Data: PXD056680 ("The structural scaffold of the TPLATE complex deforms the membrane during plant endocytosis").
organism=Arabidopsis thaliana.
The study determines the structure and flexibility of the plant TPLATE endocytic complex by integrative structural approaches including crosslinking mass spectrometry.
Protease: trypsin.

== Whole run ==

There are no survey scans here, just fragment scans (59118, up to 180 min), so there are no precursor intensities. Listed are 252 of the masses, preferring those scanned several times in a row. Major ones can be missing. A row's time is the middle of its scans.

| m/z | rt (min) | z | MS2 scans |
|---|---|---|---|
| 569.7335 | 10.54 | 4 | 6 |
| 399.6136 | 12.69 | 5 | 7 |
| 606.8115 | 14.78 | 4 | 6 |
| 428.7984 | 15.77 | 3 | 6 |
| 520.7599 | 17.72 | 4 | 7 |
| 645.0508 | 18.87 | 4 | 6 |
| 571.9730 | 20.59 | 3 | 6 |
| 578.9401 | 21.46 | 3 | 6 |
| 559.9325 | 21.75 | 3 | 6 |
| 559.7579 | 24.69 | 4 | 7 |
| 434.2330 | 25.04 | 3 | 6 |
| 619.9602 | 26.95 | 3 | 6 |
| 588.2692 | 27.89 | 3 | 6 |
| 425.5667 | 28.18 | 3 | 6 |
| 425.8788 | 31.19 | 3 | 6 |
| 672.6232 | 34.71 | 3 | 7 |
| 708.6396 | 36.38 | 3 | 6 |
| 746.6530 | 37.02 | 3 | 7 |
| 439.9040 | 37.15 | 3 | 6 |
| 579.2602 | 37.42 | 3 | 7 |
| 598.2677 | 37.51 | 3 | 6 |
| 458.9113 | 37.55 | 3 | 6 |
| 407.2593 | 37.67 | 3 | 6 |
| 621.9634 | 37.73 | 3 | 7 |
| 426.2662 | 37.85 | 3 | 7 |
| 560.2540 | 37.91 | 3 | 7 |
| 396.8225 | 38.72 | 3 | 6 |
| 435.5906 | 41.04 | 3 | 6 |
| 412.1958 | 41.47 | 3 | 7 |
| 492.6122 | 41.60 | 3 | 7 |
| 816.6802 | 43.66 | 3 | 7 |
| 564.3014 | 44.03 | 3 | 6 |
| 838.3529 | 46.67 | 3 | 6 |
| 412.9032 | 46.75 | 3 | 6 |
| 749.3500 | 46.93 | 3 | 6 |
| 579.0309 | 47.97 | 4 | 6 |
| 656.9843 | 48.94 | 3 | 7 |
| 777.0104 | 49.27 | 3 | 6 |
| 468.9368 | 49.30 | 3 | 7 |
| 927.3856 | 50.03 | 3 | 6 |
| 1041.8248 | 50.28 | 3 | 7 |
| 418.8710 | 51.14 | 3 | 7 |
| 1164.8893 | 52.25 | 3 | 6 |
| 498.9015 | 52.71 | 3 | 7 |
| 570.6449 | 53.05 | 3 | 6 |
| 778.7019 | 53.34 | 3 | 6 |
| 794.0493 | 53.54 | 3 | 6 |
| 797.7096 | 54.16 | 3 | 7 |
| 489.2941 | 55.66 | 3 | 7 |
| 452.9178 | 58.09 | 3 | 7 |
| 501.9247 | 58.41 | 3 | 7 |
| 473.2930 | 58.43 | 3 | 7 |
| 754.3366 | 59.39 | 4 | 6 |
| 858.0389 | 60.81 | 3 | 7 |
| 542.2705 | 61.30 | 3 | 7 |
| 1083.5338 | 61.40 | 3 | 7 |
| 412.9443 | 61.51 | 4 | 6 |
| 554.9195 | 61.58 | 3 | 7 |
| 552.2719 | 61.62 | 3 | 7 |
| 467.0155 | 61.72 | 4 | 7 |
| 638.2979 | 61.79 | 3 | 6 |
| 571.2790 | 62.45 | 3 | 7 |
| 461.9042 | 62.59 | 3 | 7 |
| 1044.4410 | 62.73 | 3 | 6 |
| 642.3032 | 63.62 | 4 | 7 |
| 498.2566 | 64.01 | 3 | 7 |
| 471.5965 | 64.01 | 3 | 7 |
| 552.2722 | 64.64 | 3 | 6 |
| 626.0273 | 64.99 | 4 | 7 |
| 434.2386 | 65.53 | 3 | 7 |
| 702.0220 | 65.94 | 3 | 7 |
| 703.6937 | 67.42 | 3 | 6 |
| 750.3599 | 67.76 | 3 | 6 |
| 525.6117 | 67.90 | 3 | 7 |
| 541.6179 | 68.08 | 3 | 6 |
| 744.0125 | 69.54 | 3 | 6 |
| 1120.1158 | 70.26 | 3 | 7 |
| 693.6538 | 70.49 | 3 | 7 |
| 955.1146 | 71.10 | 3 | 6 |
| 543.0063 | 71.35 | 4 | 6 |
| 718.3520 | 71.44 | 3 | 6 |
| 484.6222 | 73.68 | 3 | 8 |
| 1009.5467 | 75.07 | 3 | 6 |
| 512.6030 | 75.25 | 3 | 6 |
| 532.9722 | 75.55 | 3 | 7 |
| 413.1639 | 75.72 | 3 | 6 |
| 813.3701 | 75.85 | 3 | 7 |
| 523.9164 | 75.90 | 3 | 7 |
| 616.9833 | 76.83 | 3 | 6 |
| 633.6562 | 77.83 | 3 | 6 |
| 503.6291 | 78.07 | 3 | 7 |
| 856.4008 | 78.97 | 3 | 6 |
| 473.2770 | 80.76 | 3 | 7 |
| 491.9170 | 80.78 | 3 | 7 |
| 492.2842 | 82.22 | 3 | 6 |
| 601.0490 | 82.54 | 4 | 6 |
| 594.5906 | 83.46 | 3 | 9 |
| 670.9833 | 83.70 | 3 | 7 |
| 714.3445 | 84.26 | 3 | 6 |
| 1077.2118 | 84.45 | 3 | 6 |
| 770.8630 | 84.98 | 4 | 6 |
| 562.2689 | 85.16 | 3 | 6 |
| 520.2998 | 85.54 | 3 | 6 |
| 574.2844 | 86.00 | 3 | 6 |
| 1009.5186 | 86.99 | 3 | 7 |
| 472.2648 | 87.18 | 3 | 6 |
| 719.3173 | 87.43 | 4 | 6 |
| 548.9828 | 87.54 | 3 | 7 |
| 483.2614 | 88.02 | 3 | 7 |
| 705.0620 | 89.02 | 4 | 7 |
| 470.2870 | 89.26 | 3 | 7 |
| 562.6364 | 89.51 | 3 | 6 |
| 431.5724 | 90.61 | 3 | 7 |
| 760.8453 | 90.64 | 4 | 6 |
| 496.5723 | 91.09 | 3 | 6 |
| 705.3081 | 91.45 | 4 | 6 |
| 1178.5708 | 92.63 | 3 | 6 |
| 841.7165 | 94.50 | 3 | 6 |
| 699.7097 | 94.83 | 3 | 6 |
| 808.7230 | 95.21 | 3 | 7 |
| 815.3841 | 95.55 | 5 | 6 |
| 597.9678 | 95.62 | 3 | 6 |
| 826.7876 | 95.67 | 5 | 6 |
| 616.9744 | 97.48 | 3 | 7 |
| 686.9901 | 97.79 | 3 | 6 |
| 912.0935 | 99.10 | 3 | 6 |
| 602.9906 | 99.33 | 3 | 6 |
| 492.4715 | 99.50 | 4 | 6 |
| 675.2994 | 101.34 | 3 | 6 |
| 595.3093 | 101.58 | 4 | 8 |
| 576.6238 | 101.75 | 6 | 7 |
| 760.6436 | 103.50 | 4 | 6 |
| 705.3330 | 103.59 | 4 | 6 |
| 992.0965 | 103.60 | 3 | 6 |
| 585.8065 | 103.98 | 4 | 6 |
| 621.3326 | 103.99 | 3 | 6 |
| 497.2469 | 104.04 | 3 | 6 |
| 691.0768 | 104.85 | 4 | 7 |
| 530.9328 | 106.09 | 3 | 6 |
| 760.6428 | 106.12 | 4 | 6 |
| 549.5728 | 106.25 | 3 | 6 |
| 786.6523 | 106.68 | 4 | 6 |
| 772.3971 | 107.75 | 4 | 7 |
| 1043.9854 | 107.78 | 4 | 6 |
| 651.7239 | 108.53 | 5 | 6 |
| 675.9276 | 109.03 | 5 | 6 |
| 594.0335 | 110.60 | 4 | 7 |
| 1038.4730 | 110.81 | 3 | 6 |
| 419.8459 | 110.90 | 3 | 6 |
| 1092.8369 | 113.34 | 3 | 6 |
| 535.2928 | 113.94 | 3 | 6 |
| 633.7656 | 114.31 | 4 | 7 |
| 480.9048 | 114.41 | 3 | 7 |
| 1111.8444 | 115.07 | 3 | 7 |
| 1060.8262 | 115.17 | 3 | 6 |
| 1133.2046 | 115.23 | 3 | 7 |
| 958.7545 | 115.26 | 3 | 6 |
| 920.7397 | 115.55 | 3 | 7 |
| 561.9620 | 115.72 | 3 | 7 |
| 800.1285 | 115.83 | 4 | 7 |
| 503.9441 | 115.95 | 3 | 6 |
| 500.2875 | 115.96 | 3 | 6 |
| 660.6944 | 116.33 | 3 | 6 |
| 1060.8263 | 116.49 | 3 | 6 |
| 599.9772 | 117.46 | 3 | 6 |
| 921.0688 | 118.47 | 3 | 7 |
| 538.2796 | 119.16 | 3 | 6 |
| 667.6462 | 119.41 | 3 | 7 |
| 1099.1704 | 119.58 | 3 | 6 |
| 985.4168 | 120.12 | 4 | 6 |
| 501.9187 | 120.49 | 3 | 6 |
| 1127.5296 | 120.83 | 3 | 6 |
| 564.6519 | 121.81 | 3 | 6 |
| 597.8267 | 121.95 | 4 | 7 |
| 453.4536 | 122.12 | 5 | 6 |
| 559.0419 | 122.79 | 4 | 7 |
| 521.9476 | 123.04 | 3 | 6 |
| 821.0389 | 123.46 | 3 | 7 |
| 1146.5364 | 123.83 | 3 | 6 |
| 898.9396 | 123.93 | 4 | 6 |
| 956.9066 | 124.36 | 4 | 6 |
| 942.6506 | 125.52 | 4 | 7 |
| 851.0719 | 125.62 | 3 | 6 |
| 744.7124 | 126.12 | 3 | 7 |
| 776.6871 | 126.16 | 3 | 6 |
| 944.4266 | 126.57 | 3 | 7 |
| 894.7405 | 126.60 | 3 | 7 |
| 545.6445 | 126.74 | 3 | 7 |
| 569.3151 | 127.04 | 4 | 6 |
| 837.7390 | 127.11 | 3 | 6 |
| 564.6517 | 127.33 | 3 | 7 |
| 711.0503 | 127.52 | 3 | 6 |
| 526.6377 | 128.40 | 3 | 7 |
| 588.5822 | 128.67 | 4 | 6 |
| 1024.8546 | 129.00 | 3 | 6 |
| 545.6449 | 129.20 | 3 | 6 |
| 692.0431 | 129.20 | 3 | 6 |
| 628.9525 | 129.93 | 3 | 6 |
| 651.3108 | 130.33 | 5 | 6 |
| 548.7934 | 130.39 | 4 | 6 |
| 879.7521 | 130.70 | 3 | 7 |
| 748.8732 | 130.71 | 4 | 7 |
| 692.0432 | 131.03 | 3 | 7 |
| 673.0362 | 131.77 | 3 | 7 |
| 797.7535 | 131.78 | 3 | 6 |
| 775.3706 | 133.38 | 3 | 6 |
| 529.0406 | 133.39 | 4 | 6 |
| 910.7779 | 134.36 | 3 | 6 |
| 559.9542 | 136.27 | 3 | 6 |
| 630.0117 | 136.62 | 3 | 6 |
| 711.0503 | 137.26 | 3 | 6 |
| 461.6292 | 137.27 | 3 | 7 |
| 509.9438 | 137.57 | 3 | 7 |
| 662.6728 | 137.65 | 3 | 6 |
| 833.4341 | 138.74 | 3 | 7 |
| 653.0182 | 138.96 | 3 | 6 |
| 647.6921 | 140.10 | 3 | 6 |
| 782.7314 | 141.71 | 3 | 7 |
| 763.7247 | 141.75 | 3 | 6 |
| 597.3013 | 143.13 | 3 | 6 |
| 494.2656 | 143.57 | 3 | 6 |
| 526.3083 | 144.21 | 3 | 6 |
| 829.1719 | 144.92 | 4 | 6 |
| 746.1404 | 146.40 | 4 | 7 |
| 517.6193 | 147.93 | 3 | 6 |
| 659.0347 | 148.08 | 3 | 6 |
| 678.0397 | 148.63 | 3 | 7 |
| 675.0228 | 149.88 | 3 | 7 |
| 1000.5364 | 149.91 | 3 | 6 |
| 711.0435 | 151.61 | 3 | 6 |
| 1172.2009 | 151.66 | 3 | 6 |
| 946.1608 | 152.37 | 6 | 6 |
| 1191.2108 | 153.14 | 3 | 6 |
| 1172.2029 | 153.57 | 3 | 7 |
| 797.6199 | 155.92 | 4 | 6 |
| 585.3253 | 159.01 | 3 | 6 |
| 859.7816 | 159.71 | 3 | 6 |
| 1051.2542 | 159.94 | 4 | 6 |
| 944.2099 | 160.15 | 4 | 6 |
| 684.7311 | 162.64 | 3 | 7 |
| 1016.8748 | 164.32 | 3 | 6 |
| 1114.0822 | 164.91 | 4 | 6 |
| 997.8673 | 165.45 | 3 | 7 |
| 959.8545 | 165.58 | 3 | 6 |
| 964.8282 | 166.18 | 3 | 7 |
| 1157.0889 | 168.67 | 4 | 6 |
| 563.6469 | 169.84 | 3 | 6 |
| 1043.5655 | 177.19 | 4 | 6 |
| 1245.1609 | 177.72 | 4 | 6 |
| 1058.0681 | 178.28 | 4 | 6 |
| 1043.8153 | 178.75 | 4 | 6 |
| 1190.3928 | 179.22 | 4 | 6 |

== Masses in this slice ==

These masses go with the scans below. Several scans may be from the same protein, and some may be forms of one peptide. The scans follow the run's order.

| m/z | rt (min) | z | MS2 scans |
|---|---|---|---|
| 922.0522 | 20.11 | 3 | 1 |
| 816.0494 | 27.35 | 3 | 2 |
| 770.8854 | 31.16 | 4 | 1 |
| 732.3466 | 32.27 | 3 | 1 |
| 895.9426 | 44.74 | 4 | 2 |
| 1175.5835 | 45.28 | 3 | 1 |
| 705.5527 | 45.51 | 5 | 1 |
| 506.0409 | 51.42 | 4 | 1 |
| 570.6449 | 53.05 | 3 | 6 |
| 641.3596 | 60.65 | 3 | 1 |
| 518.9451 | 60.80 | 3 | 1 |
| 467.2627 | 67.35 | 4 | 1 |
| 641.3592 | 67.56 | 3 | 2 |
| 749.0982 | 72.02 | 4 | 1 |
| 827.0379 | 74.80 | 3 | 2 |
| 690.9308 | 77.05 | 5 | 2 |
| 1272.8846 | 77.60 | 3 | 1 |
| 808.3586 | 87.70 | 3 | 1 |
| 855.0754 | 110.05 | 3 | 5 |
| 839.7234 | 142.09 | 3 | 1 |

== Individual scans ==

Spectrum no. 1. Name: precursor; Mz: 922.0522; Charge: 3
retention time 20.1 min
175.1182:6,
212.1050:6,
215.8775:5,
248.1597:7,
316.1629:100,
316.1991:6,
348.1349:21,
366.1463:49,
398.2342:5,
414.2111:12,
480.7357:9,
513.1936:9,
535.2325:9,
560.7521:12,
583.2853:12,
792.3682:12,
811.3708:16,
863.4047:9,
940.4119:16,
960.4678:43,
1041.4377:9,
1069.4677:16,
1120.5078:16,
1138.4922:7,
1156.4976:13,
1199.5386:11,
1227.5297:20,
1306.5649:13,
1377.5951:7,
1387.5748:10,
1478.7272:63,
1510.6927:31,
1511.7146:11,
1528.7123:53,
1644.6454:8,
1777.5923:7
Possible sequences: {"DAARPNGEEESAC[+57.0215]AGEC[+57.0215]PADNDTVTK": "99%"}
From: At3g57360 (At3g57360, Q6DBN3)
Matched peaks: 248.1597 -> y2, 414.2111 -> b4, 480.7357 -> y9++, 513.1936 -> internal-PADND, 535.2325 -> b10++, 560.7521 -> y10++, 792.3682 -> y7, 811.3708 -> b8, 863.4047 -> y8, 940.4119 -> b9, 960.4678 -> y9, 1069.4677 -> b10, 1120.5078 -> y10, 1138.4922 -> b11-H2O, 1156.4976 -> b11, 1199.5386 -> a12, 1227.5297 -> b12, 1306.5649 -> y12, 1377.5951 -> y13, 1387.5748 -> b13, 1644.6454 -> b16

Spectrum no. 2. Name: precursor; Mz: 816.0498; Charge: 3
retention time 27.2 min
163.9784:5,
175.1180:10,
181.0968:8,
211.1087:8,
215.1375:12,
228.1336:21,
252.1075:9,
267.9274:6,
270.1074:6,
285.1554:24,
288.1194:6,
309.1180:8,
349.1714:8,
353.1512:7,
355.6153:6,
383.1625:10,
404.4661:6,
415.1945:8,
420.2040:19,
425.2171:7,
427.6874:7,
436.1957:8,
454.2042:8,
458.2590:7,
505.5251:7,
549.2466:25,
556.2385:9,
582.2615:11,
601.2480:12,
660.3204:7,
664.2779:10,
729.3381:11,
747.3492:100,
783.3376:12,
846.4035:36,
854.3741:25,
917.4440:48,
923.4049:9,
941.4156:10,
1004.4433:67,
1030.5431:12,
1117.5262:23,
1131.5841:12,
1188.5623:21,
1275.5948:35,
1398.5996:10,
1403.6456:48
Possible sequences: {"HNTTQGSGASSTGETLAVPTEASDK": "99%"}
From: Flocculation protein (DUF1296) (At3g07660, Q0WUY5)
Matched peaks: 215.1375 -> internal-TL, 252.1075 -> b2, 270.1074 -> internal-TGE-H2O, 288.1194 -> internal-TGE, 349.1714 -> y3, 353.1512 -> b3, 383.1625 -> b8-H2O++, 415.1945 -> y8-NH3++, 420.2040 -> y4, 427.6874 -> b9++, 436.1957 -> b4-H2O, 454.2042 -> b4, 549.2466 -> y5, 556.2385 -> b12-H2O++, 582.2615 -> b5, 601.2480 -> internal-PTEASD, 729.3381 -> y7-H2O, 747.3492 -> y7, 783.3376 -> b8, 846.4035 -> y8, 854.3741 -> b9, 917.4440 -> y9, 923.4049 -> b10-H2O, 941.4156 -> b10, 1030.5431 -> y10, 1131.5841 -> y11, 1398.5996 -> b15-H2O

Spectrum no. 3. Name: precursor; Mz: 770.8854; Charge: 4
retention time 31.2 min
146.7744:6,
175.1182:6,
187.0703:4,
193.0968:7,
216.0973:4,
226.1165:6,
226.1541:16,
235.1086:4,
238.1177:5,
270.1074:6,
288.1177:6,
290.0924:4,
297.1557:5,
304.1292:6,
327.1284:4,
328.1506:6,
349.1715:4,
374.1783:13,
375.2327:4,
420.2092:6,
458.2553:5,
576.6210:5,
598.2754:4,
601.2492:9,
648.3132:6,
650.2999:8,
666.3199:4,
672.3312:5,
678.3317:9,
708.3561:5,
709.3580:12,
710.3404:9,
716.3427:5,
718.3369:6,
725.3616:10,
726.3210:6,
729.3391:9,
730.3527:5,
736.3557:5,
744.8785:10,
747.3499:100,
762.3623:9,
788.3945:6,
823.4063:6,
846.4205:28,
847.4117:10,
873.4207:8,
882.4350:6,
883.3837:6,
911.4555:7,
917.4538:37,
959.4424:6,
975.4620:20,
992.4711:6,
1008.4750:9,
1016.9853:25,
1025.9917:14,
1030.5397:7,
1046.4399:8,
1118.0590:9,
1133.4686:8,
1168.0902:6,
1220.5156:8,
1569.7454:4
Relative to scan 2, this peptide measures about 634.38 Da heavier. The peaks in common include that scan's y3, y4, y7, y8, y9 and y10. Shifted by that mass, divided by the ion's charge: scan 2's b9++ to 744.8785 (b15++ here).
Possible sequences: {"PKPVVNHNTTQGSGASSTGETLAVPTEASDK": "90%"}
From: Flocculation protein (DUF1296) (At3g07660, Q0WUY5)
Matched peaks: 187.0703 -> internal-GE, 216.0973 -> internal-NT, 226.1541 -> b2, 270.1074 -> internal-TGE-H2O, 288.1177 -> internal-TGE, 328.1506 -> internal-PTE, 349.1715 -> y3, 374.1783 -> y7++, 420.2092 -> y4, 601.2492 -> internal-PTEASD, 650.2999 -> y6, 672.3312 -> b13-NH3++, 709.3580 -> b14++, 729.3391 -> y7-H2O, 744.8785 -> b15++, 747.3499 -> y7, 788.3945 -> b16++, 823.4063 -> b17-NH3++, 846.4205 -> y8, 873.4207 -> b18-H2O++, 882.4350 -> b18++, 911.4555 -> b28+++, 917.4538 -> y9, 975.4620 -> b20++, 1016.9853 -> b21-H2O++, 1025.9917 -> b21++, 1030.5397 -> y10, 1118.0590 -> b23++

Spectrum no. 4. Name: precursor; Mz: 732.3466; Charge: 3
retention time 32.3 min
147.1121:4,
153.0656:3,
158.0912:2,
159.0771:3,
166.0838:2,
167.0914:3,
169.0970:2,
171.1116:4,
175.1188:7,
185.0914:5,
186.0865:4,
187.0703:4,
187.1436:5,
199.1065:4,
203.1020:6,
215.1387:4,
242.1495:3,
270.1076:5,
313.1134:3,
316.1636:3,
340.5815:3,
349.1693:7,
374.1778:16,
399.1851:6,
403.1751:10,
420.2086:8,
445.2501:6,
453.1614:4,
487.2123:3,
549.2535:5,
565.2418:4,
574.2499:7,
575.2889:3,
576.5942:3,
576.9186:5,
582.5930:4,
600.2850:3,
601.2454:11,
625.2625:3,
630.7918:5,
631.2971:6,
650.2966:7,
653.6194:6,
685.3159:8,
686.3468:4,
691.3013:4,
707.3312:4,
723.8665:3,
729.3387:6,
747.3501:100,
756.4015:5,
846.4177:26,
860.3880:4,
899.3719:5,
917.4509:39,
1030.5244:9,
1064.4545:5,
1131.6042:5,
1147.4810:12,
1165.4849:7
Relative to scan 2, the neutral mass is about 251.11 Da lighter. The peaks in common include scan 2's y3, y4, y5, y7, y8, y9, y10 and y11.
Possible sequences: {"TTQGSGASSTGETLAVPTEASDK": "99%"}
From: Flocculation protein (DUF1296) (At3g07660, Q0WUY5)
Matched peaks: 147.1121 -> y1, 158.0912 -> internal-QG-CO, 159.0771 -> internal-AS, 166.0838 -> y3-H2O++, 171.1116 -> internal-AV, 185.0914 -> b2-H2O, 186.0865 -> internal-QG, 187.0703 -> internal-GE, 187.1436 -> internal-TL-CO, 199.1065 -> internal-PT, 203.1020 -> b2, 215.1387 -> internal-TL, 349.1693 -> y3, 374.1778 -> y7++, 399.1851 -> internal-PTEA, 403.1751 -> y4-NH3, 420.2086 -> y4, 549.2535 -> y5, 601.2454 -> internal-PTEASD, 650.2966 -> y6, 729.3387 -> y7-H2O, 747.3501 -> y7, 846.4177 -> y8, 860.3880 -> b10-H2O, 917.4509 -> y9, 1030.5244 -> y10, 1064.4545 -> b12, 1131.6042 -> y11, 1147.4810 -> b13-H2O, 1165.4849 -> b13

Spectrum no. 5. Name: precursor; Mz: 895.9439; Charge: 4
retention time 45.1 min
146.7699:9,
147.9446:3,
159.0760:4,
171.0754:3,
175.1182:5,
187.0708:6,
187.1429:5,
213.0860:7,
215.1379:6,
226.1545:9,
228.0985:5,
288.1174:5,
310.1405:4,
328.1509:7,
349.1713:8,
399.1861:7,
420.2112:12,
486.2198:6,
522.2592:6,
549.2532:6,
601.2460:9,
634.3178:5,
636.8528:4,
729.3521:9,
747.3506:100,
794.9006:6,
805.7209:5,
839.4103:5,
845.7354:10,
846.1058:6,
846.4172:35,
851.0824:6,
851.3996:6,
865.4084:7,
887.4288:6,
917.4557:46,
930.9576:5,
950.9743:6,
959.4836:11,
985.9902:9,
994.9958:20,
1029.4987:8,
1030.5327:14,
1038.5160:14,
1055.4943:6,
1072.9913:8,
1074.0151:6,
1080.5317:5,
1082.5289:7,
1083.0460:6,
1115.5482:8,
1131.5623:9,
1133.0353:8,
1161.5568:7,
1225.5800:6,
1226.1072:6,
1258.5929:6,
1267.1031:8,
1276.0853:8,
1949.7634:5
Possible sequences: {"[+57.0215]-EWKPKPVVNHNTTQGSGASSTGETLAVPTEASDK": "20%", "EWKPKPVVNH[+57.0215]NTTQGSGASSTGETLAVPTEASDK": "10%", "E[+57.0215]WKPKPVVNHNTTQGSGASSTGETLAVPTEASDK": "5%", "something else": "65%"}
From: Flocculation protein (DUF1296) (At3g07660, Q0WUY5), if the peptide is right
Matched peaks for the leading candidate: 159.0760 -> a1, 187.0708 -> b1, 187.1429 -> internal-TL-CO, 215.1379 -> internal-TL, 226.1545 -> internal-KP, 288.1174 -> internal-TGE, 310.1405 -> internal-PTE-H2O, 328.1509 -> internal-PTE, 349.1713 -> y3, 399.1861 -> internal-PTEA, 420.2112 -> y4, 486.2198 -> internal-PTEAS, 549.2532 -> y5, 601.2460 -> internal-PTEASD, 636.8528 -> b10++, 729.3521 -> y7-H2O, 747.3506 -> y7, 794.9006 -> b13++, 846.4172 -> y8, 851.0824 -> b24+++, 917.4557 -> y9, 930.9576 -> b16++, 950.9743 -> b17-NH3++, 959.4836 -> b17++, 985.9902 -> b18-H2O++, 994.9958 -> b18++, 1029.4987 -> b19-H2O++, 1030.5327 -> y10, 1038.5160 -> b19++, 1225.5800 -> b23++, 1267.1031 -> b24-H2O++

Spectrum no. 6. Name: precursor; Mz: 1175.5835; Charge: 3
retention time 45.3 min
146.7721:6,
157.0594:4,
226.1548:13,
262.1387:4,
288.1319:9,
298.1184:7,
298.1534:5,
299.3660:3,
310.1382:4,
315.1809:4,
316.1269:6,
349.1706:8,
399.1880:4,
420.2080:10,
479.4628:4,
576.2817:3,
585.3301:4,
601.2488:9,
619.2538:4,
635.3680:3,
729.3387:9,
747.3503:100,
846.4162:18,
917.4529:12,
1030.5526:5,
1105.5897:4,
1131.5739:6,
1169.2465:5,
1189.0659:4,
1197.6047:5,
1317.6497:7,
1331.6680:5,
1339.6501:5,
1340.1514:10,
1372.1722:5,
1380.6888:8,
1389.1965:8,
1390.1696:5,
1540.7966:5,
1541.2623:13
Possible sequences: {"EWKPKPVVNHNTTQGSGASSTGETLAVPTEASDK picked at isotope +1": "80%", "something else": "20%"}
From: Flocculation protein (DUF1296) (At3g07660, Q0WUY5), if the peptide is right
Matched peaks: 226.1548 -> internal-KP, 262.1387 -> y2, 288.1319 -> a2, 298.1184 -> b2-H2O, 315.1809 -> internal-WK, 316.1269 -> b2, 349.1706 -> y3, 399.1880 -> internal-PTEA, 420.2080 -> y4, 729.3387 -> y7-H2O, 747.3503 -> y7, 846.4162 -> y8, 917.4529 -> y9, 1131.5739 -> y11, 1169.2465 -> parent-H2O+++, 1317.6497 -> y13, 1339.6501 -> b26++, 1340.1514 -> b26++ isotope, 1380.6888 -> b27-NH3++, 1389.1965 -> b27++

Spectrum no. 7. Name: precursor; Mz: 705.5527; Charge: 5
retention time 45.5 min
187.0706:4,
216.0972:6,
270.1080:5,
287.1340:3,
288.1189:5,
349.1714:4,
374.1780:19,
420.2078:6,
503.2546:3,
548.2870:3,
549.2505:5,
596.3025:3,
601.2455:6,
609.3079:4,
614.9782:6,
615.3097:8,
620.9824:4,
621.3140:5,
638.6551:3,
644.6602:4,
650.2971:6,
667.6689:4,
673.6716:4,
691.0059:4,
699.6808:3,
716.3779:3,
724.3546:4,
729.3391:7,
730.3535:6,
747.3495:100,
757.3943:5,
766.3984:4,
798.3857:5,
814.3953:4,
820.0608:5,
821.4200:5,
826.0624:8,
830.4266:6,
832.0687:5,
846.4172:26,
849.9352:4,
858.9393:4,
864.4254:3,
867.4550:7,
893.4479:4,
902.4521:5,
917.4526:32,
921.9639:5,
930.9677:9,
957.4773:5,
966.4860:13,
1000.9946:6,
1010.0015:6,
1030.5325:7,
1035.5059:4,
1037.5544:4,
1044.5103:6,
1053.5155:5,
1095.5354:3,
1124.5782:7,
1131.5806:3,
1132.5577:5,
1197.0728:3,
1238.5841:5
Compared with scan 3, the neutral mass is about 443.21 Da heavier. Shared peaks include that scan's y3, y4, y6, y7, y7++, y8, y9 and y10. Moved by the same mass, divided by the ion's charge: scan 3's b14++ to 930.9677 (b17++ here), b15++ to 966.4860 (b18++ here), b16++ to 1010.0015 (b19++ here), b20++ to 1197.0728 (b23++ here).
Possible sequences: {"EWKPKPVVNHNTTQGSGASSTGETLAVPTEASDK": "99%"}
From: Flocculation protein (DUF1296) (At3g07660, Q0WUY5)
Matched peaks: 187.0706 -> internal-GE, 216.0972 -> internal-NT, 270.1080 -> internal-TGE-H2O, 287.1340 -> internal-TQG, 288.1189 -> internal-TGE, 349.1714 -> y3, 374.1780 -> y7++, 420.2078 -> y4, 549.2505 -> y5, 601.2455 -> internal-PTEASD, 620.9824 -> b17+++, 621.3140 -> b17+++ isotope, 644.6602 -> b18+++, 650.2971 -> y6, 673.6716 -> b19+++, 729.3391 -> y7-H2O, 747.3495 -> y7, 757.3943 -> b13-H2O++, 766.3984 -> b13++, 798.3857 -> b23+++, 821.4200 -> b14-H2O++, 830.4266 -> b14++, 832.0687 -> b24+++, 846.4172 -> y8, 849.9352 -> b15-H2O++, 858.9393 -> b15++, 893.4479 -> b26+++, 902.4521 -> b16++, 917.4526 -> y9, 921.9639 -> b17-H2O++, 930.9677 -> b17++, 957.4773 -> b18-H2O++, 966.4860 -> b18++, 1000.9946 -> b19-H2O++, 1010.0015 -> b19++, 1030.5325 -> y10, 1035.5059 -> b30+++, 1044.5103 -> b20-H2O++, 1053.5155 -> b20++, 1095.5354 -> b21-NH3++, 1131.5806 -> y11, 1132.5577 -> b22++, 1197.0728 -> b23++, 1238.5841 -> b24-H2O++

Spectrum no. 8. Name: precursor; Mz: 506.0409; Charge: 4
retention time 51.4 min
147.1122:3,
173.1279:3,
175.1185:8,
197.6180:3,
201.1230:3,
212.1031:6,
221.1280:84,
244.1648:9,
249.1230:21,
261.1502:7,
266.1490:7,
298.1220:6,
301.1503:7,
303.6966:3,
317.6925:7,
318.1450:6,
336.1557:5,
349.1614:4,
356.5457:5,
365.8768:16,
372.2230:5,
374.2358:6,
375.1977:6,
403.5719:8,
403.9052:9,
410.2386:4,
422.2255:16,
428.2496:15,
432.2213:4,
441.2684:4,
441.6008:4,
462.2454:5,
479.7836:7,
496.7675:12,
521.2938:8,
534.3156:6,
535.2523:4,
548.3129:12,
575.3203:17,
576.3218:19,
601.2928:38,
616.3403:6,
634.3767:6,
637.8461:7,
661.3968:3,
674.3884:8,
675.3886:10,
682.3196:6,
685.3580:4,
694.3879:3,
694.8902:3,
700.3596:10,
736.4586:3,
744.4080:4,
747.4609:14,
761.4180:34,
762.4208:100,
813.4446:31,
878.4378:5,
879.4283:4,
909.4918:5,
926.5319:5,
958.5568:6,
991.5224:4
Possible sequences: {"RQHVIIPNHILVPEAER": "99%"}
From: Flocculation protein (DUF1296) (At3g07660, Q0WUY5)
Matched peaks: 175.1185 -> y1, 261.1502 -> b4++, 301.1503 -> y5++, 317.6925 -> b5++, 349.1614 -> internal-PNH, 365.8768 -> b9+++, 374.2358 -> b6++, 375.1977 -> y3, 403.5719 -> b10+++, 403.9052 -> b10+++ isotope, 422.2255 -> b3, 441.2684 -> b11+++, 441.6008 -> b11+++ isotope, 462.2454 -> internal-IPNH, 479.7836 -> b8++, 521.2938 -> b4, 548.3129 -> b9++, 601.2928 -> y5, 634.3767 -> b5, 637.8461 -> y11++, 661.3968 -> b11++, 674.3884 -> parent+++, 694.3879 -> y12++, 694.8902 -> y12++ isotope, 700.3596 -> y6, 747.4609 -> b6, 813.4446 -> y7, 926.5319 -> y8, 958.5568 -> b8

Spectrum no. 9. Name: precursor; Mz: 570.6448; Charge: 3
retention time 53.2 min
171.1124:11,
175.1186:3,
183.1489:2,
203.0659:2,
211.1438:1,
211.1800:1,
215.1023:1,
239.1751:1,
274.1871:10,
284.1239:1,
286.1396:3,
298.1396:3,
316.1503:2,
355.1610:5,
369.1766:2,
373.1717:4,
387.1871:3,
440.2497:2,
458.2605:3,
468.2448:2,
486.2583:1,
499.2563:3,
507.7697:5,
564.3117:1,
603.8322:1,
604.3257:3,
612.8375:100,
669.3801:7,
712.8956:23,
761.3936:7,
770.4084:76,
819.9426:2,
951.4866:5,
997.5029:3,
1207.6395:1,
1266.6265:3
Possible sequences: {"AVDSLPLPRPSSSEVR": "99%"}
From: Flocculation protein (DUF1296) (At3g07660, Q0WUY5)
Matched peaks: 171.1124 -> b2, 175.1186 -> y1, 183.1489 -> internal-LP-CO, 203.0659 -> internal-DS, 211.1438 -> internal-LP, 215.1023 -> internal-VD, 274.1871 -> y2, 286.1396 -> b3, 298.1396 -> internal-DSL-H2O, 316.1503 -> internal-DSL, 355.1610 -> b4-H2O, 373.1717 -> b4, 458.2605 -> a5, 468.2448 -> b5-H2O, 486.2583 -> b5, 499.2563 -> y9-NH3++, 507.7697 -> y9++, 564.3117 -> y10++, 603.8322 -> y11-H2O++, 604.3257 -> y11-NH3++, 612.8375 -> y11++, 669.3801 -> y12++, 712.8956 -> y13++, 770.4084 -> y14++, 819.9426 -> y15++, 997.5029 -> y9-NH3, 1207.6395 -> y11-NH3

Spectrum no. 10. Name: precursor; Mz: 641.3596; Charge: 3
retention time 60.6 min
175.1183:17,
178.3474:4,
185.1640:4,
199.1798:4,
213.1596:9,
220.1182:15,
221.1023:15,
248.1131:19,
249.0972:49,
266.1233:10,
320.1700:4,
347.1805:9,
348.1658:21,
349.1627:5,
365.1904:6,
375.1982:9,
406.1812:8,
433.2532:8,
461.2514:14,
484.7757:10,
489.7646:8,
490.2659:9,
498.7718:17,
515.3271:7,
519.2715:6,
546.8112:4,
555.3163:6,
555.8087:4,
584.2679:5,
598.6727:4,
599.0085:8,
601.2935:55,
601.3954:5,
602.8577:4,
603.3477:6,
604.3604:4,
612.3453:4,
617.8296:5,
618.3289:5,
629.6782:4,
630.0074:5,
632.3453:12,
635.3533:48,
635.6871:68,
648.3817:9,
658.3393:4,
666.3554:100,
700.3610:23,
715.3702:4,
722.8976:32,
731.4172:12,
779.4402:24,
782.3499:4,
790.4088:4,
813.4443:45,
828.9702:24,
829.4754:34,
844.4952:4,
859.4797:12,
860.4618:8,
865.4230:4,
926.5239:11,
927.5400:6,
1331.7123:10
Against scan 8, the neutral mass is about 99.08 Da lighter. Shared peaks include scan 8's y1, y3, y5, y6, y7 and y8. Shifted by that mass, divided by the ion's charge: scan 8's b9++ to 498.7718 (b8++ here).
Possible sequences: {"QHVIIPNH[+57.0215]ILVPEAER": "65%", "something else": "35%"}
From: Flocculation protein (DUF1296) (At3g07660, Q0WUY5), if the peptide is right
Matched peaks: 175.1183 -> y1, 185.1640 -> internal-VI-CO, 213.1596 -> internal-VI, 248.1131 -> b2-H2O, 249.0972 -> b2-NH3, 266.1233 -> b2, 347.1805 -> b3-H2O, 348.1658 -> b3-NH3, 365.1904 -> b3, 375.1982 -> y3, 406.1812 -> internal-PNH[+57.0215], 461.2514 -> b4-NH3, 489.7646 -> b8-H2O++, 490.2659 -> b8-H2O++ isotope, 498.7718 -> b8++, 555.3163 -> b9++, 584.2679 -> y5-NH3, 598.6727 -> y15+++, 599.0085 -> y15+++ isotope, 601.2935 -> y5, 603.3477 -> b10-NH3++, 617.8296 -> y10++, 618.3289 -> y10++ isotope, 635.3533 -> parent-H2O+++, 635.6871 -> parent-NH3+++, 666.3554 -> y11++, 700.3610 -> y6, 722.8976 -> y12++, 731.4172 -> internal-PNH[+57.0215]ILV, 779.4402 -> y13++, 813.4443 -> y7, 828.9702 -> y14++, 829.4754 -> y14++ isotope, 926.5239 -> y8, 1331.7123 -> y11

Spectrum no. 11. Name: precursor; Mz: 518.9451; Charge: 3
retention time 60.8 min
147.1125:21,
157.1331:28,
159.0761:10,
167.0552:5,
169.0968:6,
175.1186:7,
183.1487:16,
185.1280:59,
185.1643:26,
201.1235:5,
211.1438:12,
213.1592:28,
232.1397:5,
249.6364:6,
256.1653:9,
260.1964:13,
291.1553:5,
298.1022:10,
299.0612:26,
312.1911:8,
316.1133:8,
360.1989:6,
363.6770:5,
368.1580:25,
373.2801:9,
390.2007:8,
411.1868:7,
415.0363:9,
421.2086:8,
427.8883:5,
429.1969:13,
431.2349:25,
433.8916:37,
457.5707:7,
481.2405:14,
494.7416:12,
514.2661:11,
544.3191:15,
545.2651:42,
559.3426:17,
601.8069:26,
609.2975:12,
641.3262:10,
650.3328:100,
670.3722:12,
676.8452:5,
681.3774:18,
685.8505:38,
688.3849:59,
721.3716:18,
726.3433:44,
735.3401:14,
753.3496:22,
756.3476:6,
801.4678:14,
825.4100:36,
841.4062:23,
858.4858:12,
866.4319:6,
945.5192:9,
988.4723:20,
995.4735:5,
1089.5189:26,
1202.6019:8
Possible sequences: {"IAAPLTFC[+57.0215]HIAQGR": "99%"}
From: At3g57360 (At3g57360, Q6DBN3)
Matched peaks: 157.1331 -> a2, 169.0968 -> internal-AP, 175.1186 -> y1, 183.1487 -> internal-PL-CO, 185.1280 -> b2, 211.1438 -> internal-PL, 232.1397 -> y2, 256.1653 -> b3, 312.1911 -> internal-PLT, 360.1989 -> y3, 421.2086 -> y7++, 431.2349 -> y4, 433.8916 -> y11+++, 457.5707 -> y12+++, 494.7416 -> y8++, 544.3191 -> y5, 545.2651 -> y9++, 601.8069 -> y10++, 641.3262 -> y11-H2O++, 650.3328 -> y11++, 676.8452 -> y12-H2O++, 681.3774 -> y6, 685.8505 -> y12++, 721.3716 -> y13++, 756.3476 -> internal-PLTFC[+57.0215]H, 841.4062 -> y7, 988.4723 -> y8, 1089.5189 -> y9, 1202.6019 -> y10

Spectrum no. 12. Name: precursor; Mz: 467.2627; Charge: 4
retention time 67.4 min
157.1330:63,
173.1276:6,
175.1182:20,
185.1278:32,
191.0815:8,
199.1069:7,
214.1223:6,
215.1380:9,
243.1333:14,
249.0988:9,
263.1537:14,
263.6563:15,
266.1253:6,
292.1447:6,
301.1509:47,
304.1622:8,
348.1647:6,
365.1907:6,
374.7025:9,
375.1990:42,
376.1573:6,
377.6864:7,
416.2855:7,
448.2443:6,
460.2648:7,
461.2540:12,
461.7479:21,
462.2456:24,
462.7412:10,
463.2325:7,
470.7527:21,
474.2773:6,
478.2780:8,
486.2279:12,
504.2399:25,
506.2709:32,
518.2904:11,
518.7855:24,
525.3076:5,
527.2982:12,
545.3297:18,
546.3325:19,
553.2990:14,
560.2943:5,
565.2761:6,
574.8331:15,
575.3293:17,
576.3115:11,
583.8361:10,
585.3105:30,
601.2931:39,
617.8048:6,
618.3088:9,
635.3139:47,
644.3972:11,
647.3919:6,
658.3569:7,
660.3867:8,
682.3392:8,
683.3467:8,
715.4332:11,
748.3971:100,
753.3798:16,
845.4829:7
Relative to scan 8, the neutral mass is about 155.11 Da lighter. Shared peaks include scan 8's y1, y3, y5 and y5++. Moved by the same mass, divided by the ion's charge: scan 8's b9++ to 470.7527 (b8++ here), b11++ to 583.8361 (b10++ here).
Possible sequences: {"QHVIIPN[+0.9840]HILVPEAER": "90%"}
From: Flocculation protein (DUF1296) (At3g07660, Q0WUY5)
Matched peaks: 175.1182 -> y1, 249.0988 -> b2-NH3, 266.1253 -> b2, 292.1447 -> y5-H2O++, 301.1509 -> y5++, 304.1622 -> y2, 348.1647 -> b3-NH3, 365.1907 -> b3, 375.1990 -> y3, 460.2648 -> b4-H2O, 461.2540 -> b4-NH3, 461.7479 -> b8-H2O++, 462.2456 -> b8-NH3++, 463.2325 -> internal-IPN[+0.9840]H, 470.7527 -> b8++, 478.2780 -> b4, 486.2279 -> y4-H2O, 504.2399 -> y4, 518.2904 -> b9-H2O++, 518.7855 -> b9-NH3++, 527.2982 -> b9++, 574.8331 -> b10-H2O++, 575.3293 -> b10-NH3++, 576.3115 -> internal-PN[+0.9840]HIL, 583.8361 -> b10++, 601.2931 -> y5

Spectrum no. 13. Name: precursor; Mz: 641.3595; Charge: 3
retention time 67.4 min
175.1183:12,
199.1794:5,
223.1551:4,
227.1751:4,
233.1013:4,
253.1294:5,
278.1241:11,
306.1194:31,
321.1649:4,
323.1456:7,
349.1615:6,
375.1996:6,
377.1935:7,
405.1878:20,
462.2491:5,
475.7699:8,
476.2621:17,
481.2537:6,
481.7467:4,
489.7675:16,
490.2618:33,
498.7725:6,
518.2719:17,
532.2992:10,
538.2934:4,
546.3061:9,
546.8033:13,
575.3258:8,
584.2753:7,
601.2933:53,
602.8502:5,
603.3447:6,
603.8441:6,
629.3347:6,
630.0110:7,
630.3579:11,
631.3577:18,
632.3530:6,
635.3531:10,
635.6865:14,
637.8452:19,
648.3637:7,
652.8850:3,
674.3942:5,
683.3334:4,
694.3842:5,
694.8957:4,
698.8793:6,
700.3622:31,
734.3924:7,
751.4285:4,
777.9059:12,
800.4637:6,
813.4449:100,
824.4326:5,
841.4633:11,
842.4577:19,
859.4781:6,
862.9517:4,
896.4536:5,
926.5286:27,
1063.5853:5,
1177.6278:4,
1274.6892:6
Against scan 12, the neutral mass is about 56.03 Da heavier. Recurring here: that scan's y1, y3 and y5. Moved by the same mass, divided by the ion's charge: scan 12's b8++ to 498.7725.
Possible sequences: {"QH[+57.0215]VIIPNHILVPEAER": "70%", "something else": "30%"}
From: Flocculation protein (DUF1296) (At3g07660, Q0WUY5), if the peptide is right
Matched peaks: 175.1183 -> y1, 199.1794 -> internal-II-CO, 227.1751 -> internal-II, 306.1194 -> b2-NH3, 323.1456 -> b2, 349.1615 -> internal-PNH, 375.1996 -> y3, 405.1878 -> b3-NH3, 462.2491 -> internal-IPNH, 489.7675 -> b8-H2O++, 490.2618 -> b8-NH3++, 498.7725 -> b8++, 518.2719 -> b4-NH3, 532.2992 -> y9++, 546.3061 -> b9-H2O++, 546.8033 -> b9-NH3++, 575.3258 -> internal-PNHIL, 601.2933 -> y5, 602.8502 -> b10-H2O++, 603.3447 -> b10-NH3++, 603.8441 -> b10-NH3++ isotope, 629.3347 -> y11-NH3++, 631.3577 -> b5-NH3, 635.3531 -> parent-H2O+++, 635.6865 -> parent-NH3+++, 637.8452 -> y11++, 674.3942 -> internal-PNHILV, 683.3334 -> y6-NH3, 694.3842 -> y12++, 700.3622 -> y6, 800.4637 -> y14++, 813.4449 -> y7, 841.4633 -> b7-H2O, 842.4577 -> b7-NH3, 859.4781 -> b7, 926.5286 -> y8, 1063.5853 -> y9, 1177.6278 -> y10, 1274.6892 -> y11

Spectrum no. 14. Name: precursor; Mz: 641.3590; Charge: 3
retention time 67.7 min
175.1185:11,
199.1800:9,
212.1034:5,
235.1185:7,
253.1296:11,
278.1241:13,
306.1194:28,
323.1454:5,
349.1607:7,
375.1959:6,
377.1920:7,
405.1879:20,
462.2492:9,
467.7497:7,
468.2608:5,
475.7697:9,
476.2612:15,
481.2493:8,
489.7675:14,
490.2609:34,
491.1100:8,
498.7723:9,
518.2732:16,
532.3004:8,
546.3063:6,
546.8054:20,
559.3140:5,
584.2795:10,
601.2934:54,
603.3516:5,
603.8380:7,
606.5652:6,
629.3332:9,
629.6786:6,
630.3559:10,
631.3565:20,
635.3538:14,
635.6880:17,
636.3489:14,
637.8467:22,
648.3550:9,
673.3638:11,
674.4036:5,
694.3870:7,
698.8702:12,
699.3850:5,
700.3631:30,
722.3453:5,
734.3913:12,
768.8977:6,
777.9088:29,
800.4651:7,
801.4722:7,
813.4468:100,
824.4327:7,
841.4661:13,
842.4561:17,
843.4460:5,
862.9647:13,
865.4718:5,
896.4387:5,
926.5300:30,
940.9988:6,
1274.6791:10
Against scan 12, this peptide measures about 56.03 Da heavier. The peaks in common include scan 12's y1, y3 and y5. Shifted by that mass, divided by the ion's charge: that scan's b8++ to 498.7723.
Possible sequences: {"QH[+57.0215]VIIPNHILVPEAER": "70%", "something else": "30%"}
From: Flocculation protein (DUF1296) (At3g07660, Q0WUY5), if the peptide is right
Matched peaks: 175.1185 -> y1, 212.1034 -> internal-PN, 306.1194 -> b2-NH3, 323.1454 -> b2, 349.1607 -> internal-PNH, 375.1959 -> y3, 405.1879 -> b3-NH3, 462.2492 -> internal-IPNH, 489.7675 -> b8-H2O++, 490.2609 -> b8-NH3++, 498.7723 -> b8++, 518.2732 -> b4-NH3, 532.3004 -> y9++, 546.3063 -> b9-H2O++, 546.8054 -> b9-NH3++, 601.2934 -> y5, 629.3332 -> y11-NH3++, 631.3565 -> b5-NH3, 635.3538 -> parent-H2O+++, 635.6880 -> parent-NH3+++, 637.8467 -> y11++, 694.3870 -> y12++, 700.3631 -> y6, 800.4651 -> y14++, 813.4468 -> y7, 841.4661 -> b7-H2O, 842.4561 -> b7-NH3, 865.4718 -> b15-H2O++, 926.5300 -> y8, 1274.6791 -> y11

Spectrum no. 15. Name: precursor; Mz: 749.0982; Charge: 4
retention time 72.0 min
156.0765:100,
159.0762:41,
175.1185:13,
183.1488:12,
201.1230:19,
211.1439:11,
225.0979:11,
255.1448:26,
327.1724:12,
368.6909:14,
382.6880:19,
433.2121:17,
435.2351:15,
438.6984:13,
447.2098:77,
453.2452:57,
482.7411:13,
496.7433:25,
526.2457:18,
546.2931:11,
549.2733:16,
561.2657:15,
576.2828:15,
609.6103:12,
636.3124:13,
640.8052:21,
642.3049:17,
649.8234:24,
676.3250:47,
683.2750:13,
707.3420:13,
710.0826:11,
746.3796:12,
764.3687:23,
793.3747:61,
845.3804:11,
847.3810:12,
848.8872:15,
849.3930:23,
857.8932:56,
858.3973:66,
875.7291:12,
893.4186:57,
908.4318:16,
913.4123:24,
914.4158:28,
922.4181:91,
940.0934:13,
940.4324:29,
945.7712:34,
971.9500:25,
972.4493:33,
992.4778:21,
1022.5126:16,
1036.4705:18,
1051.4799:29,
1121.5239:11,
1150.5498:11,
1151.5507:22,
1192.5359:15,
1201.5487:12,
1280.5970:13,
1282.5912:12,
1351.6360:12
Possible sequences: {"SAPLSHNSQEVEESFAEEEFRHPTVH": "99%"}
From: Flocculation protein (DUF1296) (At3g07660, Q0WUY5)
Matched peaks: 156.0765 -> y1, 159.0762 -> b2, 183.1488 -> internal-PL-CO, 201.1230 -> internal-LS, 211.1439 -> internal-PL, 225.0979 -> internal-SH, 255.1448 -> y2, 435.2351 -> y4-H2O, 453.2452 -> y4, 526.2457 -> b10++, 549.2733 -> internal-PLSHN, 576.2828 -> y9++, 636.3124 -> internal-PLSHNS, 640.8052 -> y10++, 676.3250 -> y11++, 707.3420 -> b7, 793.3747 -> y13++, 857.8932 -> y14++, 858.3973 -> y14++ isotope, 875.7291 -> y22+++, 913.4123 -> y23+++, 922.4181 -> y15++, 945.7712 -> y24+++, 971.9500 -> y16++, 972.4493 -> y16++ isotope, 1022.5126 -> y8, 1036.4705 -> y17++, 1051.4799 -> b10, 1150.5498 -> b11, 1151.5507 -> y9, 1192.5359 -> y20-NH3++, 1280.5970 -> y10, 1351.6360 -> y11

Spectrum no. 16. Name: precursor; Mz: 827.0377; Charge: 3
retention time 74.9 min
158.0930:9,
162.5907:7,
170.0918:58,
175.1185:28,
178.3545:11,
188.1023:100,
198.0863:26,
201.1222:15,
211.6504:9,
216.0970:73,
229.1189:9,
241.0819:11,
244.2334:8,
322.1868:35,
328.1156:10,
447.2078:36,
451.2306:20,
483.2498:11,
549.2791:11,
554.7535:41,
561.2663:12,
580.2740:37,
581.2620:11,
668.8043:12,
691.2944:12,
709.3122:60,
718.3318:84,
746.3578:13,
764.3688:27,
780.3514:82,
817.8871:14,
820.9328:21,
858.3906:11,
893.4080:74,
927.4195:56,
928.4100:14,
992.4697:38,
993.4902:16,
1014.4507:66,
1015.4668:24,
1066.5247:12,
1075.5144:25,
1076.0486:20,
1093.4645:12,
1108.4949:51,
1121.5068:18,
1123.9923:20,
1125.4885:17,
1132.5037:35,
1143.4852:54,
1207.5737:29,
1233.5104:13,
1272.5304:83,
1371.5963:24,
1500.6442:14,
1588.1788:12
Possible sequences: {"[+57.0215]-SAPLSHNSQEVEESFAEEEFR": "65%", "something else": "35%"}
From: Flocculation protein (DUF1296) (At3g07660, Q0WUY5), if the peptide is right
Matched peaks: 158.0930 -> y1-NH3, 175.1185 -> y1, 188.1023 -> a2, 198.0863 -> b2-H2O, 201.1222 -> internal-LS, 216.0970 -> b2, 229.1189 -> internal-EV, 322.1868 -> y2, 451.2306 -> y3, 549.2791 -> internal-PLSHN, 554.7535 -> b10++, 580.2740 -> y4, 668.8043 -> b12++, 691.2944 -> y5-H2O, 709.3122 -> y5, 746.3578 -> b7-H2O, 764.3688 -> b7, 780.3514 -> y6, 927.4195 -> y7, 1014.4507 -> y8, 1108.4949 -> b10, 1123.9923 -> y19-NH3++, 1125.4885 -> y9-H2O, 1132.5037 -> y19++, 1143.4852 -> y9, 1207.5737 -> b11, 1272.5304 -> y10, 1371.5963 -> y11, 1500.6442 -> y12

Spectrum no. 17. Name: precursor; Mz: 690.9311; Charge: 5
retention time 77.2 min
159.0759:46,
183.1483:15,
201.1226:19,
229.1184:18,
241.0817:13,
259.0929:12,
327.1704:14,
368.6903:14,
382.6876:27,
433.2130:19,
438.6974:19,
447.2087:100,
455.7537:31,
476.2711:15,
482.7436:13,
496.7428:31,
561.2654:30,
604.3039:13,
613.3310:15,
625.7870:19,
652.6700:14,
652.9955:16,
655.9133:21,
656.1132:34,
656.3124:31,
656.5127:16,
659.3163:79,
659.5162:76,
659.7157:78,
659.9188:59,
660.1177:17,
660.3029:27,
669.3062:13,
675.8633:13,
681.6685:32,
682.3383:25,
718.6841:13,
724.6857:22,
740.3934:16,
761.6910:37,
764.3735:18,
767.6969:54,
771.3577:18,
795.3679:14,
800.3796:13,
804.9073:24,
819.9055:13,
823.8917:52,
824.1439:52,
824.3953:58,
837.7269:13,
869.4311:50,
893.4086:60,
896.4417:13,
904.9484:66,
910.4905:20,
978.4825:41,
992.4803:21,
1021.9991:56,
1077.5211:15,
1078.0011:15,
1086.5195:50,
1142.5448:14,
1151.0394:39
Against scan 15, this peptide measures about 457.26 Da heavier. Recurring here: that scan's b2. Moved by the same mass, divided by the ion's charge: scan 15's y1 to 613.3310 (y5 here), y4 to 910.4905 (y8 here), y9++ to 804.9073 (y13++ here), y10++ to 869.4311 (y14++ here), y11++ to 904.9484 (y15++ here).
Possible sequences: {"SAPLSHNSQEVEESFAEEEFRHPTVHSIEK": "90%"}
From: Flocculation protein (DUF1296) (At3g07660, Q0WUY5)
Matched peaks: 159.0759 -> b2, 455.7537 -> y8++, 476.2711 -> y4, 613.3310 -> y5, 659.3163 -> y28^5, 659.5162 -> y28^5 isotope, 659.7157 -> y28^5 2nd isotope, 659.9188 -> y28^5 3rd isotope, 675.8633 -> y11++, 681.6685 -> y17+++, 724.6857 -> y18+++, 740.3934 -> y12++, 767.6969 -> y19+++, 804.9073 -> y13++, 869.4311 -> y14++, 896.4417 -> y15-NH3++, 904.9484 -> y15++, 910.4905 -> y8, 978.4825 -> y16++, 1021.9991 -> y17++, 1077.5211 -> y18-H2O++, 1078.0011 -> y18-NH3++, 1086.5195 -> y18++, 1151.0394 -> y19++

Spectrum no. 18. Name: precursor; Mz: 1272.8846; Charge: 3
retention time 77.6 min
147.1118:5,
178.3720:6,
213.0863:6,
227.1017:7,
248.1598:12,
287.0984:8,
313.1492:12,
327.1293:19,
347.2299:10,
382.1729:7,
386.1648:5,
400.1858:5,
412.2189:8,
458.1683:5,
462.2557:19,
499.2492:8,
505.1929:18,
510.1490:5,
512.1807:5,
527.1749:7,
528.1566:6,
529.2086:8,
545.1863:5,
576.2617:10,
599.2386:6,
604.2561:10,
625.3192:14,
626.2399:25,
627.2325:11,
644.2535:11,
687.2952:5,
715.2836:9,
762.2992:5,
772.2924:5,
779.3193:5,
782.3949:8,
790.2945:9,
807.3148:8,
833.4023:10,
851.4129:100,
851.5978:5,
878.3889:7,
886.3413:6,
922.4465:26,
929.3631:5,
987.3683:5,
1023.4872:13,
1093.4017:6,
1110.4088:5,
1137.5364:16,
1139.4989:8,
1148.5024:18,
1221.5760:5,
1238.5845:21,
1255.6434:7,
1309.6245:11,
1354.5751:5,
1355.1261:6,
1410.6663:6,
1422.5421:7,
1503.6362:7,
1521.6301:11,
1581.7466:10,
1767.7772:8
Possible sequences: {"EEDGNVYSESPSQVPDNMAGEGNTATNTAPEYDVTK": "99%"}
From: Flocculation protein (DUF1296) (At3g07660, Q0WUY5)
Matched peaks: 147.1118 -> y1, 213.0863 -> internal-PD, 227.1017 -> internal-PE, 248.1598 -> y2, 287.0984 -> internal-DGN, 313.1492 -> internal-PSQ, 327.1293 -> internal-PDN, 347.2299 -> y3, 386.1648 -> internal-DGNV, 412.2189 -> internal-PSQV, 458.1683 -> internal-PDNM, 462.2557 -> y4, 505.1929 -> internal-PEYD, 527.1749 -> b5-H2O, 528.1566 -> b5-NH3, 529.2086 -> internal-PDNMA, 545.1863 -> b5, 604.2561 -> internal-PEYDV, 625.3192 -> y5, 626.2399 -> b6-H2O, 627.2325 -> b6-NH3, 644.2535 -> b6, 779.3193 -> a7, 790.2945 -> b7-NH3, 807.3148 -> b7, 833.4023 -> y7-H2O, 851.4129 -> y7, 922.4465 -> y8, 1023.4872 -> y9, 1093.4017 -> b10-NH3, 1110.4088 -> b10, 1137.5364 -> y10, 1139.4989 -> y22-H2O++, 1148.5024 -> y22++, 1221.5760 -> y11-NH3, 1238.5845 -> y11, 1309.6245 -> y12, 1410.6663 -> y13, 1422.5421 -> b13, 1503.6362 -> b14-H2O, 1521.6301 -> b14, 1581.7466 -> y15, 1767.7772 -> y17

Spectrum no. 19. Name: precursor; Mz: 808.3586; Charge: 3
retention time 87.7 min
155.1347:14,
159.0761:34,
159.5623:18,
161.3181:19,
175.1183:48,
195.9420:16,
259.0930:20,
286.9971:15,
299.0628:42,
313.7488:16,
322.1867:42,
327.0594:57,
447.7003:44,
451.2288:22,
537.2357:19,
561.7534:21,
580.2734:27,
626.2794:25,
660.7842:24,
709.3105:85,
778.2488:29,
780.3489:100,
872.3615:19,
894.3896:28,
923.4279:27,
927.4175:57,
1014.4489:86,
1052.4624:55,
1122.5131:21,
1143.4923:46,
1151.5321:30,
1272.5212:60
Possible sequences: {"SAPLSHN[+0.9840]SQEVEESFAEEEFR": "75%", "SAPLSHNSQ[+0.9840]EVEESFAEEEFR": "15%"}
From: Flocculation protein (DUF1296) (At3g07660, Q0WUY5)
Matched peaks for the leading candidate: 159.0761 -> b2, 175.1183 -> y1, 259.0930 -> internal-EE, 322.1867 -> y2, 451.2288 -> y3, 580.2734 -> y4, 709.3105 -> y5, 780.3489 -> y6, 923.4279 -> b9, 927.4175 -> y7, 1014.4489 -> y8, 1052.4624 -> b10, 1143.4923 -> y9, 1151.5321 -> b11

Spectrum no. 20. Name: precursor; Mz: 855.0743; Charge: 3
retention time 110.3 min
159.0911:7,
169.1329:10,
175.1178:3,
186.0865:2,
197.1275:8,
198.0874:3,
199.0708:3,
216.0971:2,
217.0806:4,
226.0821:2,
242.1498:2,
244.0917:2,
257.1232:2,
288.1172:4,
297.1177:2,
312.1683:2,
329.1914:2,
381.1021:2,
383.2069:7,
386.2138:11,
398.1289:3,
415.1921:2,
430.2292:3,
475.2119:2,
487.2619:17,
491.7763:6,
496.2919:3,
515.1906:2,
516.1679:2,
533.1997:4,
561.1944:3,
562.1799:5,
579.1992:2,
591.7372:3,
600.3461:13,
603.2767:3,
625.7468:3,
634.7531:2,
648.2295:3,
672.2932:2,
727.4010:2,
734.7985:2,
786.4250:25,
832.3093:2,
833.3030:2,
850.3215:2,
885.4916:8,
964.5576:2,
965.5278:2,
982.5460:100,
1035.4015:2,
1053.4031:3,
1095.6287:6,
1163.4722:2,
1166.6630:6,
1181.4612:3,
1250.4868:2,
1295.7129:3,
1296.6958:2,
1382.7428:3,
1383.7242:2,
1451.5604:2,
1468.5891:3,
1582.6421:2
Possible sequences: {"ENN[+0.9840]GYSTTGQQSEALPVWITGPGR": "95%"}
From: Flocculation protein (DUF1296) (At3g07660, Q0WUY5)
Matched peaks: 159.0911 -> imm W, 169.1329 -> internal-PV-CO, 175.1178 -> y1, 186.0865 -> internal-GQ, 197.1275 -> internal-PV, 199.0708 -> internal-SE-H2O, 216.0971 -> a2, 217.0806 -> internal-SE, 226.0821 -> b2-H2O, 244.0917 -> b2, 257.1232 -> internal-QQ, 288.1172 -> internal-SEA, 312.1683 -> y3-NH3, 329.1914 -> y3, 383.2069 -> internal-PVW, 386.2138 -> y4, 398.1289 -> b4-H2O, 415.1921 -> internal-TGQQ, 487.2619 -> y5, 491.7763 -> y9++, 496.2919 -> internal-LPVW, 561.1944 -> b5-H2O, 562.1799 -> b5-NH3, 579.1992 -> b5, 600.3461 -> y6, 648.2295 -> b6-H2O, 786.4250 -> y7, 850.3215 -> b8-H2O, 885.4916 -> y8, 965.5278 -> y9-NH3, 982.5460 -> y9, 1035.4015 -> b10-H2O, 1053.4031 -> b10, 1095.6287 -> y10, 1163.4722 -> b11-H2O, 1166.6630 -> y11, 1181.4612 -> b11, 1250.4868 -> b12-H2O, 1295.7129 -> y12, 1382.7428 -> y13, 1451.5604 -> b14-NH3, 1468.5891 -> b14

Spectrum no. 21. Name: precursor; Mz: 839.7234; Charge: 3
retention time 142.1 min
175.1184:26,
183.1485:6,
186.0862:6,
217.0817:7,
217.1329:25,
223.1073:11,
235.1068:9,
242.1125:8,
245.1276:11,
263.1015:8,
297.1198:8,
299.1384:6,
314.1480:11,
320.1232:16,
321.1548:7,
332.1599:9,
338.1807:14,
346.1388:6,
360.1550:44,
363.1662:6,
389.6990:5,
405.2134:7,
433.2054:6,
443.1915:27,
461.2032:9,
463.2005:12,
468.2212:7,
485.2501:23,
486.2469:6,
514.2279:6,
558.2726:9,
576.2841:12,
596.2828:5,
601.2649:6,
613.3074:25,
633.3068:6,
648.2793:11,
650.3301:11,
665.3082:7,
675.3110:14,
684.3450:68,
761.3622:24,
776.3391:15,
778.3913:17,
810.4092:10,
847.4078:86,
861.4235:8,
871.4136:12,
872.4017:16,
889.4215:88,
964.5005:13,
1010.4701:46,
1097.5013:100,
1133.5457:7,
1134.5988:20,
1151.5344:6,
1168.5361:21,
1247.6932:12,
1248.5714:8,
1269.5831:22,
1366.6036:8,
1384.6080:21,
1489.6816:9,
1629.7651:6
Possible sequences: {"LPSFMGQQPFDTASYYAQFYR": "99%"}
From: Flocculation protein (DUF1296) (At3g07660, Q0WUY5)
Matched peaks: 175.1184 -> y1, 183.1485 -> a2, 186.0862 -> internal-GQ, 217.0817 -> internal-DT, 217.1329 -> internal-PF-CO, 235.1068 -> internal-SF, 245.1276 -> internal-PF, 263.1015 -> internal-FD, 314.1480 -> internal-PSF-H2O, 321.1548 -> y2-NH3, 332.1599 -> internal-PSF, 338.1807 -> y2, 360.1550 -> internal-PFD, 363.1662 -> internal-YAQ, 461.2032 -> internal-PFDT, 463.2005 -> internal-PSFM, 468.2212 -> y3-NH3, 485.2501 -> y3, 558.2726 -> b5-H2O, 576.2841 -> b5, 596.2828 -> y4-NH3, 613.3074 -> y4, 633.3068 -> b6, 648.2793 -> internal-PSFMGQ, 684.3450 -> y5, 761.3622 -> b7, 847.4078 -> y6, 861.4235 -> a8, 871.4136 -> b8-H2O, 872.4017 -> b8-NH3, 889.4215 -> b8, 1010.4701 -> y7, 1097.5013 -> y8, 1133.5457 -> b10, 1168.5361 -> y9, 1248.5714 -> b11, 1269.5831 -> y10, 1366.6036 -> y11-H2O, 1384.6080 -> y11, 1489.6816 -> b14-H2O

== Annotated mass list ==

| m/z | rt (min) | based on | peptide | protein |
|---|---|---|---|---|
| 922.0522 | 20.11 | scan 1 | DAARPNGEEESAC[+57.0215]AGEC[+57.0215]PADNDTVTK | At3g57360 (Q6DBN3) |
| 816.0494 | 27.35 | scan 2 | HNTTQGSGASSTGETLAVPTEASDK | Flocculation protein (DUF1296) (Q0WUY5) |
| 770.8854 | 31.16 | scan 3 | PKPVVNHNTTQGSGASSTGETLAVPTEASDK | Flocculation protein (DUF1296) (Q0WUY5) |
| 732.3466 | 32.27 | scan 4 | TTQGSGASSTGETLAVPTEASDK | Flocculation protein (DUF1296) (Q0WUY5) |
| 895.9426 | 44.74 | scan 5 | [+57.0215]-EWKPKPVVNHNTTQGSGASSTGETLAVPTEASDK (only a guess) | Flocculation protein (DUF1296) (Q0WUY5), if the peptide is right |
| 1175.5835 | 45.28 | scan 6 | EWKPKPVVNHNTTQGSGASSTGETLAVPTEASDK picked at isotope +1 (uncertain) | Flocculation protein (DUF1296) (Q0WUY5), if the peptide is right |
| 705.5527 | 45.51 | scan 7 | EWKPKPVVNHNTTQGSGASSTGETLAVPTEASDK | Flocculation protein (DUF1296) (Q0WUY5) |
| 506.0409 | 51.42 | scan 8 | RQHVIIPNHILVPEAER | Flocculation protein (DUF1296) (Q0WUY5) |
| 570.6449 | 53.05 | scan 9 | AVDSLPLPRPSSSEVR | Flocculation protein (DUF1296) (Q0WUY5) |
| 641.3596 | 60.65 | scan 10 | QHVIIPNH[+57.0215]ILVPEAER (uncertain) | Flocculation protein (DUF1296) (Q0WUY5), if the peptide is right |
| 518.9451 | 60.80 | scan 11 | IAAPLTFC[+57.0215]HIAQGR | At3g57360 (Q6DBN3) |
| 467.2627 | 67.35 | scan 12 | QHVIIPN[+0.9840]HILVPEAER | Flocculation protein (DUF1296) (Q0WUY5) |
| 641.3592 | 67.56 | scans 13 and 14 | QH[+57.0215]VIIPNHILVPEAER (uncertain) | Flocculation protein (DUF1296) (Q0WUY5), if the peptide is right |
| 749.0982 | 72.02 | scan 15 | SAPLSHNSQEVEESFAEEEFRHPTVH | Flocculation protein (DUF1296) (Q0WUY5) |
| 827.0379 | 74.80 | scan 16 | [+57.0215]-SAPLSHNSQEVEESFAEEEFR (uncertain) | Flocculation protein (DUF1296) (Q0WUY5), if the peptide is right |
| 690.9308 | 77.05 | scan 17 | SAPLSHNSQEVEESFAEEEFRHPTVHSIEK | Flocculation protein (DUF1296) (Q0WUY5) |
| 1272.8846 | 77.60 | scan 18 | EEDGNVYSESPSQVPDNMAGEGNTATNTAPEYDVTK | Flocculation protein (DUF1296) (Q0WUY5) |
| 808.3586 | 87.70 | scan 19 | SAPLSHN[+0.9840]SQEVEESFAEEEFR (site uncertain) | Flocculation protein (DUF1296) (Q0WUY5) |
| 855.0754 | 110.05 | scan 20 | ENN[+0.9840]GYSTTGQQSEALPVWITGPGR | Flocculation protein (DUF1296) (Q0WUY5) |
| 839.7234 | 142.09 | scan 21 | LPSFMGQQPFDTASYYAQFYR | Flocculation protein (DUF1296) (Q0WUY5) |

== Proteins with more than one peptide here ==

- Scans 1 and 11: 2 peptides of At3g57360 (At3g57360, Q6DBN3). These scans cover residues 146-171 and 226-239 of its 254 residues.
- Scans 2, 3, 4, 7, 8, 9, 12, 15, 17, 18, 19, 20 and 21: 13 peptides of Flocculation protein (DUF1296) (At3g07660, Q0WUY5). These scans cover residues 215-230, 307-340, 366-382, 410-475, 524-544 and 737-760 of its 841 residues. Scans 5, 6, 10, 13, 14 and 16 may belong here too.